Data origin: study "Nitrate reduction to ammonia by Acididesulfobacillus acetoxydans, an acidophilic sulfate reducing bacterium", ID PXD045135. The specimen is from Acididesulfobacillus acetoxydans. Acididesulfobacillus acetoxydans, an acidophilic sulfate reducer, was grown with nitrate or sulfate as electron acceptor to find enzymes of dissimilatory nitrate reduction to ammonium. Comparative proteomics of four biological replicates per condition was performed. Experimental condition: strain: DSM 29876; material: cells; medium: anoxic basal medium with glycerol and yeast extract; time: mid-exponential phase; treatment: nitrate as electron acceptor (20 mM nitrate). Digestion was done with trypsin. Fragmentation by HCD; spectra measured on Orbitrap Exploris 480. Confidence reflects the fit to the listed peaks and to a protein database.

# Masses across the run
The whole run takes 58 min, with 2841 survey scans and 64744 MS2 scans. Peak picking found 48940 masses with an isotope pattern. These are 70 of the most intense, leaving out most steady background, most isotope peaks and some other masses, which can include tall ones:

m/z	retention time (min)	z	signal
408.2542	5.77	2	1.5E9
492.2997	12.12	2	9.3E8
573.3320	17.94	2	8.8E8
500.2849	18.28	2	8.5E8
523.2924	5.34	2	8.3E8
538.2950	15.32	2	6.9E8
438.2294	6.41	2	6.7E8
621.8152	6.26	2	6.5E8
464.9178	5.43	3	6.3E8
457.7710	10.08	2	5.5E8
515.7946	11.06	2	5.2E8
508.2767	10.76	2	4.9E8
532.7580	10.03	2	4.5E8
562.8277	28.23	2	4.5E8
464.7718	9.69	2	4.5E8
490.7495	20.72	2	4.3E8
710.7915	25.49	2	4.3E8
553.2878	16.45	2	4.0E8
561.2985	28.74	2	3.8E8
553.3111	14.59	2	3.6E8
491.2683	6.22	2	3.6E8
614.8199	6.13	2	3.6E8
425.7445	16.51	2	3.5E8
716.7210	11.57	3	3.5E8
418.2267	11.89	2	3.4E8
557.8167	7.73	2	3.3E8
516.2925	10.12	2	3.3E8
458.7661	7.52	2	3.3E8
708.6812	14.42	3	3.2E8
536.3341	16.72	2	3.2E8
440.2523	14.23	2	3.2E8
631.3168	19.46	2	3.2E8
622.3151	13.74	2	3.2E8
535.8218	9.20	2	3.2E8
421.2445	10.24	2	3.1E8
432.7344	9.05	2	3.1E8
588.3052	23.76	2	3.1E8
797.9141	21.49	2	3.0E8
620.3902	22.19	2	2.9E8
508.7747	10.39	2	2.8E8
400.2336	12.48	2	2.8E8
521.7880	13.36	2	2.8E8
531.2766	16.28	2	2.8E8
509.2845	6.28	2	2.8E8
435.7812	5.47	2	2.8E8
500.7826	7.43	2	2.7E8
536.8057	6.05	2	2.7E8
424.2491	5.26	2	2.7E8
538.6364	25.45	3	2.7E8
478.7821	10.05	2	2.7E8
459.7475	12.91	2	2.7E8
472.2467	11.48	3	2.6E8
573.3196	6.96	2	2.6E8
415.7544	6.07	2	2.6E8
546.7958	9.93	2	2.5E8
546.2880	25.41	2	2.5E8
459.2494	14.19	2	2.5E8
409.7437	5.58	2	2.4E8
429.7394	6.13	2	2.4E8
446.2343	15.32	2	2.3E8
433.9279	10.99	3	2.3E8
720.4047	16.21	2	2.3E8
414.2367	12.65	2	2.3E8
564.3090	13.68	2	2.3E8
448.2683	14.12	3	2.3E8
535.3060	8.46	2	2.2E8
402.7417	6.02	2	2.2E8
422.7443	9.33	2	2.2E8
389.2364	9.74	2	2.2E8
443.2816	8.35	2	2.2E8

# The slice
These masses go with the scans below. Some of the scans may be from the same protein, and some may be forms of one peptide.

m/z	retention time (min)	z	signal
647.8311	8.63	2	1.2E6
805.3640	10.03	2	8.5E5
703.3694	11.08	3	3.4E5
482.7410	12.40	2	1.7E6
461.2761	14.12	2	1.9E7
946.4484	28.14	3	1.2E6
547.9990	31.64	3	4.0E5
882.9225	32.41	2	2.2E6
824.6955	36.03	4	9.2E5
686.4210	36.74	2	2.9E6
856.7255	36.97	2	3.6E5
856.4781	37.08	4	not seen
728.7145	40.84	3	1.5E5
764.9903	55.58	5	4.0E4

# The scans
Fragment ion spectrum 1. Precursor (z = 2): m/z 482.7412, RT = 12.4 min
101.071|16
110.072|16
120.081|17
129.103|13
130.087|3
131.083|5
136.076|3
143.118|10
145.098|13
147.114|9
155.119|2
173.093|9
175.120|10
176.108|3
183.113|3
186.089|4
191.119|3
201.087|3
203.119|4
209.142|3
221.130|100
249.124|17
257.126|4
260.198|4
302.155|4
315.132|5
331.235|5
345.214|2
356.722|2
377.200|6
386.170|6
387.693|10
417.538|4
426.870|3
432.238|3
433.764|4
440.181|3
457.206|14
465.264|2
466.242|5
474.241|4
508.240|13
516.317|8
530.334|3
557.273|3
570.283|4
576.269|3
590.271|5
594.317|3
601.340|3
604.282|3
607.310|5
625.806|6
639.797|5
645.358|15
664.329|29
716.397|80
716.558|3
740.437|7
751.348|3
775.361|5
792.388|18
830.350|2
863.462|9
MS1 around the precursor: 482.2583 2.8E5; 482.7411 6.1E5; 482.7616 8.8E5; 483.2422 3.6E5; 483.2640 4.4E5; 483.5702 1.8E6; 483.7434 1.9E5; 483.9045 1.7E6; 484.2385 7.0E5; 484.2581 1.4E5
Peak annotations: [(101.071, "immonium Q"), (145.098, "a_2"), (173.093, "b_2"), (175.120, "y_1"), (377.200, "y_3"), (508.240, "y_4"), (570.283, "b_6-H2O"), (607.310, "y_5"), (664.329, "y_6"), (775.361, "y_7-NH3"), (792.388, "y_7")]
Sequences that fit:
1. TAQGVMAMR: 99%
Source protein: DNA gyrase subunit A (gyrA, A0A8S0Y1R4)
Probably mixed in: TFAENAAIK [z=2] - y_1 147.114, b_2 249.124, y_2 260.198, y_3 331.235, y_5 516.317, y_6 645.358, y_7 716.397, y_8 863.462

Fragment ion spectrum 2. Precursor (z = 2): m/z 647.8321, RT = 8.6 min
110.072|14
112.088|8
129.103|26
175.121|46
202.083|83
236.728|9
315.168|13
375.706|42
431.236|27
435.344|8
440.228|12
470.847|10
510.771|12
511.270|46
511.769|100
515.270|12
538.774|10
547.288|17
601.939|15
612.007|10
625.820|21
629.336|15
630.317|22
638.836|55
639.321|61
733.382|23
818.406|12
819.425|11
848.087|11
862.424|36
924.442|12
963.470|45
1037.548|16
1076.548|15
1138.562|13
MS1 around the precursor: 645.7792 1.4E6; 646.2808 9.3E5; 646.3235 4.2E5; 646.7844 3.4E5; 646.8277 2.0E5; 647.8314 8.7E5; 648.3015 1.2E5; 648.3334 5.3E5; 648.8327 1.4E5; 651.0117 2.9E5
Peak annotations: [(112.088, "immonium R-NH3"), (175.121, "y_1"), (202.083, "b_2"), (315.168, "b_3"), (375.706, "y_6++"), (431.236, "y_4"), (440.228, "y_7++"), (547.288, "y_9++"), (639.321, "precursor-NH3++"), (733.382, "y_6-NH3"), (862.424, "y_7-NH3"), (963.470, "y_8-NH3"), (1076.548, "y_9-NH3")]
Sequences that fit:
1. SNLTEYRAQGR: 99%
Source protein: DNA gyrase subunit A (gyrA, A0A8S0Y1R4)

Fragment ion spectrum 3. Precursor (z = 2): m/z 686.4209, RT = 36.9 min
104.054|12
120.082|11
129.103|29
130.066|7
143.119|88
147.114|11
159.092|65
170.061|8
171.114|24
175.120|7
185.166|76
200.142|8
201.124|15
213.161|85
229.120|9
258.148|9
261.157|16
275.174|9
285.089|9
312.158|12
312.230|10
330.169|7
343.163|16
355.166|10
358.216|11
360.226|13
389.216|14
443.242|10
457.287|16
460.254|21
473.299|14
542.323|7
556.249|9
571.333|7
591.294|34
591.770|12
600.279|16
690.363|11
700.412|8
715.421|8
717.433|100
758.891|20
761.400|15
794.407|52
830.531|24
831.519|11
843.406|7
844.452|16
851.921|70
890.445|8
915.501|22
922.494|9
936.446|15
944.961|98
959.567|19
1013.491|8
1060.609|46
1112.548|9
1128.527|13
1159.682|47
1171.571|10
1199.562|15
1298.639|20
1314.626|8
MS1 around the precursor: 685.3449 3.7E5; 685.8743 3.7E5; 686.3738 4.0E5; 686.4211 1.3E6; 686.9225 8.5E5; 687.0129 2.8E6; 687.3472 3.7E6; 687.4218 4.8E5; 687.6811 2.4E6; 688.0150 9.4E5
Peak annotations: [(120.082, "immonium F"), (129.103, "y_1-H2O"), (147.114, "y_1"), (185.166, "a_2"), (213.161, "b_2"), (261.157, "y_2"), (312.158, "int. VTE-H2O"), (312.230, "b_3"), (330.169, "int. VTE"), (358.216, "int. IPF"), (360.226, "y_3"), (542.323, "b_5"), (571.333, "y_10-H2O++"), (700.412, "y_6-NH3"), (717.433, "y_6"), (959.567, "y_8"), (1060.609, "y_9"), (1159.682, "y_10")]
Sequences that fit:
1. IVVTEIPFLVNK: 99%
Source protein: DNA gyrase subunit A (gyrA, A0A8S0Y1R4)
Probably mixed in: AVWDAMRPELEAVMANQK [z=3] - b_2 171.114, y_2 275.174, y_3 389.216, y_4 460.254, y_5 591.294, y_6 690.363, y_7 761.400, y_8 890.445

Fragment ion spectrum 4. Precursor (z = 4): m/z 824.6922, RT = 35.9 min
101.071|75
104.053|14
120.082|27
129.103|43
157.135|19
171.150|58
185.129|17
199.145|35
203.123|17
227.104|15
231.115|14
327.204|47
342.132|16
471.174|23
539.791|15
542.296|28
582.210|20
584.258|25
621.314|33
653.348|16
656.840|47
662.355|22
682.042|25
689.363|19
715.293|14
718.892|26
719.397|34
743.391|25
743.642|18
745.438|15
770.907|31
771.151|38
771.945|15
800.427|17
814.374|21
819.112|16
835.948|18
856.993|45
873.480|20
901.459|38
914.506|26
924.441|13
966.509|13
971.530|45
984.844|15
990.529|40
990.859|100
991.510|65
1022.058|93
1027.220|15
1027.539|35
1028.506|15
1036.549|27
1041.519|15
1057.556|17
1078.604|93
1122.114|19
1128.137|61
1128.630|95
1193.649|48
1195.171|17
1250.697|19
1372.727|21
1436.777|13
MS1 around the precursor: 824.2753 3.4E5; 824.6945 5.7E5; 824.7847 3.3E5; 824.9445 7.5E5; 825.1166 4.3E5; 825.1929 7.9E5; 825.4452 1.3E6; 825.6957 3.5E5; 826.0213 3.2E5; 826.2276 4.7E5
Peak annotations: [(101.071, "immonium Q"), (104.053, "immonium M"), (171.150, "a_2"), (199.145, "b_2"), (327.204, "b_3"), (342.132, "int. PED"), (471.174, "int. PEDE"), (584.258, "int. PEDEL"), (719.397, "y_20+++"), (745.438, "y_7"), (771.945, "y_14++"), (856.993, "y_16++"), (914.506, "y_17++"), (971.530, "y_18++"), (990.529, "y_27+++"), (990.859, "y_27+++ M+1"), (1022.058, "y_19++"), (1027.539, "y_10-NH3"), (1078.604, "y_20++"), (1128.137, "y_21++"), (1128.630, "y_21++ M+1"), (1193.649, "y_22++"), (1436.777, "y_26++")]
Sequences that fit:
1. VVQPEDELMVITNDGLITRQEVAGISKQGR: 90%
Source protein: DNA gyrase subunit A (gyrA, A0A8S0Y1R4)

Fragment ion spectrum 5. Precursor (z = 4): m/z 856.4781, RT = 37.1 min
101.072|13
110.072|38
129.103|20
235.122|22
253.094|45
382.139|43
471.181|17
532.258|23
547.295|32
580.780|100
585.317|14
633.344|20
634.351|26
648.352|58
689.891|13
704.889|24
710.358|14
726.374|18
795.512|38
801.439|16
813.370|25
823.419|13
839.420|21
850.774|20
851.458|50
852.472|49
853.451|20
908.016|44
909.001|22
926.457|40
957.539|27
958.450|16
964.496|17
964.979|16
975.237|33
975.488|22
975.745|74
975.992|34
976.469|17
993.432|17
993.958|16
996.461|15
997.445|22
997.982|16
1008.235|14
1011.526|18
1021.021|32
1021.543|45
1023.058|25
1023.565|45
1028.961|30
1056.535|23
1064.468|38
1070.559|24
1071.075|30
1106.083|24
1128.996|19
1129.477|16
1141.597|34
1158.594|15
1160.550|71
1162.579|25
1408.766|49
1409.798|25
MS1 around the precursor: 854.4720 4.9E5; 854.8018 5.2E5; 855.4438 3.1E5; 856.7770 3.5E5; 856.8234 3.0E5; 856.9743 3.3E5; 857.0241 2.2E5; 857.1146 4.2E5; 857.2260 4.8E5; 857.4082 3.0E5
Peak annotations: [(101.072, "immonium Q"), (129.103, "y_1-H2O"), (633.344, "b_12++"), (689.891, "b_13++"), (795.512, "b_8"), (801.439, "y_22+++"), (851.458, "y_16++"), (852.472, "b_16-H2O++"), (908.016, "y_17++"), (957.539, "y_18++"), (1023.058, "y_19++"), (1023.565, "y_19++ M+1"), (1071.075, "y_20-NH3++")]
Sequences that fit:
1. LAGVKVVQPEDELMVITNDGLITRQEVAGISK: 60%
2. something else: 40%
Source protein: DNA gyrase subunit A (gyrA, A0A8S0Y1R4), if the peptide is right

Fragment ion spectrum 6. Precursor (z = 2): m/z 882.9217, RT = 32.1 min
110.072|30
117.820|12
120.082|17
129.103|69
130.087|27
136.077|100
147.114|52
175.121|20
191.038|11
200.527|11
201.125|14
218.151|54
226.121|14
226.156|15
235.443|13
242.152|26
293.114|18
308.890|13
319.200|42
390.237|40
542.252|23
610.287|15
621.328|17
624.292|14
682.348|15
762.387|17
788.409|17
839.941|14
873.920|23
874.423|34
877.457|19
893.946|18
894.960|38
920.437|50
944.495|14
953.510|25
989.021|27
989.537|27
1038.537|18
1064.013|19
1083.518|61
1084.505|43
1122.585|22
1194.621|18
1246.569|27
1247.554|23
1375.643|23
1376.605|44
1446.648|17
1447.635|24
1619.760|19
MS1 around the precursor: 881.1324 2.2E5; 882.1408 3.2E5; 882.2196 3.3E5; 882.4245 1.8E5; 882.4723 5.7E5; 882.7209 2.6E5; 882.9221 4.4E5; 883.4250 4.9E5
Peak annotations: [(120.082, "immonium F"), (129.103, "y_1-H2O"), (130.087, "y_1-NH3"), (136.077, "immonium Y"), (147.114, "y_1"), (201.125, "y_2-NH3"), (218.151, "y_2"), (242.152, "b_3"), (293.114, "int. EY"), (319.200, "y_3"), (390.237, "y_4"), (542.252, "b_9++"), (682.348, "y_6"), (873.920, "precursor-H2O++"), (874.423, "precursor-H2O++ M+1"), (920.437, "b_8"), (1246.569, "b_10"), (1446.648, "b_12"), (1619.760, "y_13-NH3")]
Sequences that fit:
1. GAIRDMFEYYEATAK: 99%
Source protein: 4Fe-4S ferredoxin-type, iron-sulphur binding domain protein (DEACI_2849, A0A8S0XC87)

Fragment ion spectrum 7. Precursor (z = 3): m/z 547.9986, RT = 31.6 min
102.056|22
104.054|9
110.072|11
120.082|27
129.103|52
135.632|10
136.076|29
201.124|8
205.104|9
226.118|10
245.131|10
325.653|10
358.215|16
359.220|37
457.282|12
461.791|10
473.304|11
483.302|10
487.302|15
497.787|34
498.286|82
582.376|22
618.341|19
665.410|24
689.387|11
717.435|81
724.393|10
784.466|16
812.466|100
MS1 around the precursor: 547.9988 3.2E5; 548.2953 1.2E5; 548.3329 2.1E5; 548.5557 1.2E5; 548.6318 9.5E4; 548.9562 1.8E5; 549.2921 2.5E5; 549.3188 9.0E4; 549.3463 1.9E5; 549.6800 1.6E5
Relative to scan 3, the neutral mass is about 270.15 Da heavier. Recurring here: scan 3's y_6. Moved by the same mass: that scan's b_2 to 483.302 (b_4 here), b_3 to 582.376 (b_5 here), b_5 to 812.466 (b_7 here).
Peak annotations: [(102.056, "immonium E"), (120.082, "immonium F"), (129.103, "y_1-H2O"), (201.124, "int. VT"), (245.131, "int. PF"), (358.215, "int. IPF"), (359.220, "y_6++"), (457.282, "int. PFLV"), (473.304, "y_4"), (483.302, "b_4"), (582.376, "b_5"), (665.410, "b_6-H2O"), (717.435, "y_6"), (784.466, "a_7"), (812.466, "b_7")]
Sequences that fit:
1. NRIVVTEIPFLVNK: 90%
Source protein: DNA gyrase subunit A (gyrA, A0A8S0Y1R4)

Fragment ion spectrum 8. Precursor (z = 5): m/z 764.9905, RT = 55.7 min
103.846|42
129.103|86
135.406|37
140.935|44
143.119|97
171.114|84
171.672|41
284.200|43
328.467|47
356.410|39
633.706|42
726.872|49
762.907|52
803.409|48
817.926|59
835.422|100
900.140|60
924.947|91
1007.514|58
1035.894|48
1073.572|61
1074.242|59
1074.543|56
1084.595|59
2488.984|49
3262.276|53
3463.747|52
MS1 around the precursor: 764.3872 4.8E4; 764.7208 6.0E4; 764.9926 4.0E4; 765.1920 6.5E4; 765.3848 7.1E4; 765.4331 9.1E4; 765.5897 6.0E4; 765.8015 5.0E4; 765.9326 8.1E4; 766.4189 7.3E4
Peak annotations: no assignments
Sequences that fit: no reliable match

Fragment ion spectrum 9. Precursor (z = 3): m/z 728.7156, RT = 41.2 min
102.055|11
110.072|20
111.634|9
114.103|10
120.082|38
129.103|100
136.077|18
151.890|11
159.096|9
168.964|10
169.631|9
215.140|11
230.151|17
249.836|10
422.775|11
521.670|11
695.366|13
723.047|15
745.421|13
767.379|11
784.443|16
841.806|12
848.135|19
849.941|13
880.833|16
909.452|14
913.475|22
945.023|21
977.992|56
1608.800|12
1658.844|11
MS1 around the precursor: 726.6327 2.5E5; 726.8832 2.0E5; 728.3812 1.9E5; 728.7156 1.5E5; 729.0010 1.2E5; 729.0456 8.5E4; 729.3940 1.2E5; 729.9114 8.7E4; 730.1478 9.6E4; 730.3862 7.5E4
Peak annotations: [(102.055, "immonium E"), (120.082, "immonium F"), (129.103, "y_1-H2O"), (230.151, "b_2"), (723.047, "precursor-NH3+++"), (784.443, "y_13++"), (913.475, "y_15++"), (977.992, "y_16++")]
Sequences that fit:
1. TKEEEDEFVRKFLSGLEK: 60%
2. something else: 40%
Source protein: 4Fe-4S ferredoxin-type, iron-sulphur binding domain protein (DEACI_2849, A0A8S0XC87), if the peptide is right

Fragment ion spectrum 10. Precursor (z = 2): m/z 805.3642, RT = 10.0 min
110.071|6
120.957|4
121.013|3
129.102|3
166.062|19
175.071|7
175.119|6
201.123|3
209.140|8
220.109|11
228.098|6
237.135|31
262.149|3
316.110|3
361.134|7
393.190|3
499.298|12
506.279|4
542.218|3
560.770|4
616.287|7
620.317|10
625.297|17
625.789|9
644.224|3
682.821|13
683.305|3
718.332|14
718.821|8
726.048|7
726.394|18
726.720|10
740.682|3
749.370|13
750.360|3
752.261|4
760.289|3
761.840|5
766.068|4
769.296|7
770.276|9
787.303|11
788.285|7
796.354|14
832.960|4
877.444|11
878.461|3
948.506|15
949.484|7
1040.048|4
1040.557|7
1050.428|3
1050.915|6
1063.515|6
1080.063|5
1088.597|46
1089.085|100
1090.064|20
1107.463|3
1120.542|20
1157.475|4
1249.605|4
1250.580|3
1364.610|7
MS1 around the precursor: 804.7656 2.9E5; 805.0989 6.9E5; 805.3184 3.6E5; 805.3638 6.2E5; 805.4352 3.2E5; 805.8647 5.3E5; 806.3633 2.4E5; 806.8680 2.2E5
Peak annotations: [(175.071, "b_2"), (175.119, "y_1"), (228.098, "b_3-H2O"), (262.149, "y_2"), (361.134, "b_4"), (393.190, "y_3"), (506.279, "y_4"), (560.770, "y_10++"), (616.287, "y_11-H2O++"), (620.317, "y_5"), (625.297, "y_11++"), (644.224, "b_7-H2O"), (682.821, "y_12++"), (718.332, "y_13++"), (749.370, "y_6"), (761.840, "y_14++"), (796.354, "precursor-H2O++"), (877.444, "y_7"), (948.506, "y_8"), (1063.515, "y_9"), (1120.542, "y_10"), (1249.605, "y_11"), (1364.610, "y_12")]
Sequences that fit:
1. SSADEGDAKENLMSR: 99%
Source protein: DNA gyrase subunit A (gyrA, A0A8S0Y1R4)

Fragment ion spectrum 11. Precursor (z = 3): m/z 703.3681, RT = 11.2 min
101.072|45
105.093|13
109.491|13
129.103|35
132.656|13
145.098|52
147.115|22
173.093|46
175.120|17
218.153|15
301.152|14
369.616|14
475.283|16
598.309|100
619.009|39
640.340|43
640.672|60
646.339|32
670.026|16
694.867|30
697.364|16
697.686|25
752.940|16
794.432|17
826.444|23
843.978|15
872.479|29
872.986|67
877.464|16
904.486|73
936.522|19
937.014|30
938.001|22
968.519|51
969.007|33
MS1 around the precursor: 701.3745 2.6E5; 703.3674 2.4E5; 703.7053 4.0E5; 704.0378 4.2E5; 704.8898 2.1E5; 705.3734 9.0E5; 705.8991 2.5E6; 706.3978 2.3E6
Peak annotations: [(101.072, "immonium Q"), (129.103, "y_1-H2O"), (145.098, "a_2"), (147.115, "y_1"), (173.093, "b_2"), (218.153, "y_2"), (301.152, "b_3"), (697.364, "precursor-H2O+++"), (826.444, "y_15++"), (904.486, "y_17++"), (936.522, "y_18-CH4SO++"), (968.519, "y_18++")]
Sequences that fit:
1. TAQGVM(ox)AM(ox)RTDEGKVVAIAK: 90%
Source protein: DNA gyrase subunit A (gyrA, A0A8S0Y1R4)

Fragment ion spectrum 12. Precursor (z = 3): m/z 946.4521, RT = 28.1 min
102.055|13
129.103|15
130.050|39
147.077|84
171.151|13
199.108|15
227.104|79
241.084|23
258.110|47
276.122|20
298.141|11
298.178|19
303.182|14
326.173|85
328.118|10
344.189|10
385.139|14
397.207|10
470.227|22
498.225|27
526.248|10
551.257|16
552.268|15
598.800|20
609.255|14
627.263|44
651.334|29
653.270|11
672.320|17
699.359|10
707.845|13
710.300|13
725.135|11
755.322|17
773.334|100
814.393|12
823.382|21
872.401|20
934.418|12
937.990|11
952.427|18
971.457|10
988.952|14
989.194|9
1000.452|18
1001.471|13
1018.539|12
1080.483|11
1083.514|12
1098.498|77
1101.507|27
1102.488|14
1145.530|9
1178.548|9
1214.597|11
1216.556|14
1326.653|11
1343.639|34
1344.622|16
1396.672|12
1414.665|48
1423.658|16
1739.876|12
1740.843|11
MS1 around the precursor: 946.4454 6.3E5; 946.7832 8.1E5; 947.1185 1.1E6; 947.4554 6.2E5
Peak annotations: [(102.055, "immonium E"), (130.050, "y_1-NH3"), (147.077, "y_1"), (171.151, "a_2"), (199.108, "int. PE-CO"), (227.104, "int. PE"), (258.110, "y_2-H2O"), (276.122, "y_2"), (298.141, "int. EAP"), (326.173, "int. PEV"), (385.139, "int. PDDG"), (397.207, "int. APEV"), (551.257, "b_10++"), (552.268, "int. PEVPE"), (598.800, "b_11-H2O++"), (627.263, "int. PDDGLE"), (651.334, "int. PEVPEV"), (672.320, "b_12++"), (699.359, "b_6"), (707.845, "b_13++"), (755.322, "y_7-H2O"), (773.334, "y_7"), (814.393, "b_7"), (872.401, "y_8"), (1000.452, "b_9"), (1080.483, "y_10-H2O"), (1083.514, "b_10-H2O"), (1098.498, "y_10"), (1101.507, "b_10"), (1214.597, "b_11"), (1216.556, "b_23-NH3++"), (1343.639, "b_12"), (1396.672, "b_13-H2O"), (1414.665, "b_13"), (1423.658, "y_13")]
Sequences that fit:
1. VVNKEEDGETLEAPEVPEVPDDGLEQ: 90%
Source protein: DNA gyrase subunit A (gyrA, A0A8S0Y1R4)

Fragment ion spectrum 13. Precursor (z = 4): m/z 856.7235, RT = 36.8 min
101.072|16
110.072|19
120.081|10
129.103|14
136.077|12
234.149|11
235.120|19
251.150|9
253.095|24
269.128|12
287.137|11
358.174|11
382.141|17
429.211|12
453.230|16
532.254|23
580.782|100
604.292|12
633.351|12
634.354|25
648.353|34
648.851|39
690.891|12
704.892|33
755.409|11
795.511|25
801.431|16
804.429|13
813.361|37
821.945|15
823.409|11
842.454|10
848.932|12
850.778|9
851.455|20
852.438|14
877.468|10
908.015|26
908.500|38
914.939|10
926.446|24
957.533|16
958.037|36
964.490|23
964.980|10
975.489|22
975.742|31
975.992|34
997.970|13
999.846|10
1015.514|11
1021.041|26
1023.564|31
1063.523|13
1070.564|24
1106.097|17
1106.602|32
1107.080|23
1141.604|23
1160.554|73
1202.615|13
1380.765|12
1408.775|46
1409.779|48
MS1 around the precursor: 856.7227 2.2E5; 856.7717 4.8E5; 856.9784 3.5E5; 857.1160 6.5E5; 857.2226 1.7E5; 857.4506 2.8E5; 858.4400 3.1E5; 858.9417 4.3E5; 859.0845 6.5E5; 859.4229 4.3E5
Peak annotations: [(101.072, "immonium Q"), (129.103, "y_1-H2O"), (234.149, "y_2"), (633.351, "b_12++"), (755.409, "b_14++"), (795.511, "b_8"), (801.431, "y_15++"), (908.500, "y_17++"), (958.037, "y_18++"), (1023.564, "y_19++")]
Sequences that fit:
1. LAGVKVVQPEDELMVITN(deam)DGLITRQEVAGISK: 30%
2. LAGVKVVQPEDELMVITNDGLITRQ(deam)EVAGISK: 15%
3. something else: 55%
The fragments leave the site open.
Source protein: DNA gyrase subunit A (gyrA, A0A8S0Y1R4), if the peptide is right

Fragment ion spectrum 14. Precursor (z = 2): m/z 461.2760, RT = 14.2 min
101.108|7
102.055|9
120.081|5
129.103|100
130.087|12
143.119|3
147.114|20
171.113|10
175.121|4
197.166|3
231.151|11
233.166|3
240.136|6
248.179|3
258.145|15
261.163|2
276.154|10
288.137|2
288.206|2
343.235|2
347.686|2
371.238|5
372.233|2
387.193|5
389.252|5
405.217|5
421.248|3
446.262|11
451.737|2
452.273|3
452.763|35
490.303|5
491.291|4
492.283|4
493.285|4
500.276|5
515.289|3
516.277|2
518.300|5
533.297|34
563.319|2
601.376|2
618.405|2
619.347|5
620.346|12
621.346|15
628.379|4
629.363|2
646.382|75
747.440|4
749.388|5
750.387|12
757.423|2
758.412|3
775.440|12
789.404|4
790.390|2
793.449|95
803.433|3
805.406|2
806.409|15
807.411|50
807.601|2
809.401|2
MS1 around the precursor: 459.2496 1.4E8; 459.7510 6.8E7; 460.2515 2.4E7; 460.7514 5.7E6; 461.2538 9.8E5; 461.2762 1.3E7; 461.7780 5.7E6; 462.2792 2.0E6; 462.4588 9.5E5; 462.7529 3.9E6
Peak annotations: [(101.108, "a_1"), (102.055, "immonium E"), (120.081, "immonium F"), (129.103, "y_1-H2O"), (130.087, "y_1-NH3"), (143.119, "int. GL-CO"), (147.114, "y_1"), (171.113, "int. GL"), (233.166, "int. FL-CO"), (248.179, "a_2"), (258.145, "y_2-H2O"), (261.163, "int. FL"), (276.154, "y_2"), (371.238, "b_3-H2O"), (372.233, "b_3-NH3"), (389.252, "b_3"), (405.217, "int. FLSG"), (446.262, "y_4"), (452.273, "precursor-H2O++"), (452.763, "precursor-NH3++"), (515.289, "b_5-H2O"), (516.277, "b_5-NH3"), (533.297, "y_5"), (628.379, "b_6-H2O"), (629.363, "b_6-NH3"), (646.382, "b_6"), (747.440, "a_7"), (757.423, "b_7-H2O"), (758.412, "b_7-NH3"), (775.440, "b_7"), (793.449, "y_7")]
Sequences that fit:
1. KFLSGLEK: 99%
Source protein: 4Fe-4S ferredoxin-type, iron-sulphur binding domain protein (DEACI_2849, A0A8S0XC87)

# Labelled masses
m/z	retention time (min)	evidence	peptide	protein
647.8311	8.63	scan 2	SNLTEYRAQGR	gyrA
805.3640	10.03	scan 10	SSADEGDAKENLMSR	gyrA
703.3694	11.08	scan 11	TAQGVM(ox)AM(ox)RTDEGKVVAIAK	gyrA
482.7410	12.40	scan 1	TAQGVMAMR	gyrA
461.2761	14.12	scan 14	KFLSGLEK	4Fe-4S ferredoxin-type, iron-sulphur binding domain protein (A0A8S0XC87)
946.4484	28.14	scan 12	VVNKEEDGETLEAPEVPEVPDDGLEQ	gyrA
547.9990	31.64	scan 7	NRIVVTEIPFLVNK	gyrA
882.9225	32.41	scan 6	GAIRDMFEYYEATAK	4Fe-4S ferredoxin-type, iron-sulphur binding domain protein (A0A8S0XC87)
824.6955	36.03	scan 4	VVQPEDELMVITNDGLITRQEVAGISKQGR	gyrA
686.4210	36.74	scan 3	IVVTEIPFLVNK	gyrA
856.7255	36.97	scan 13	LAGVKVVQPEDELMVITN(deam)DGLITRQEVAGISK (only a guess)	gyrA, if the peptide is right
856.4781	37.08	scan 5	LAGVKVVQPEDELMVITNDGLITRQEVAGISK (uncertain)	gyrA, if the peptide is right
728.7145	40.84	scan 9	TKEEEDEFVRKFLSGLEK (uncertain)	4Fe-4S ferredoxin-type, iron-sulphur binding domain protein (A0A8S0XC87), if the peptide is right
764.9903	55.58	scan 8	unknown	-

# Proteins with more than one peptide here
- Scans 1, 2, 3, 4, 7, 10, 11 and 12: 8 peptides of DNA gyrase subunit A (gyrA, A0A8S0Y1R4). These scans cover residues 259-272, 401-415, 724-734 and 756-831 of its 831 residues. Scans 5 and 13 may belong here too.
- Scans 6 and 14: 2 peptides of 4Fe-4S ferredoxin-type, iron-sulphur binding domain protein (DEACI_2849, A0A8S0XC87). These scans cover residues 80-87 and 493-507 of its 535 residues. Scan 9 may belong here too.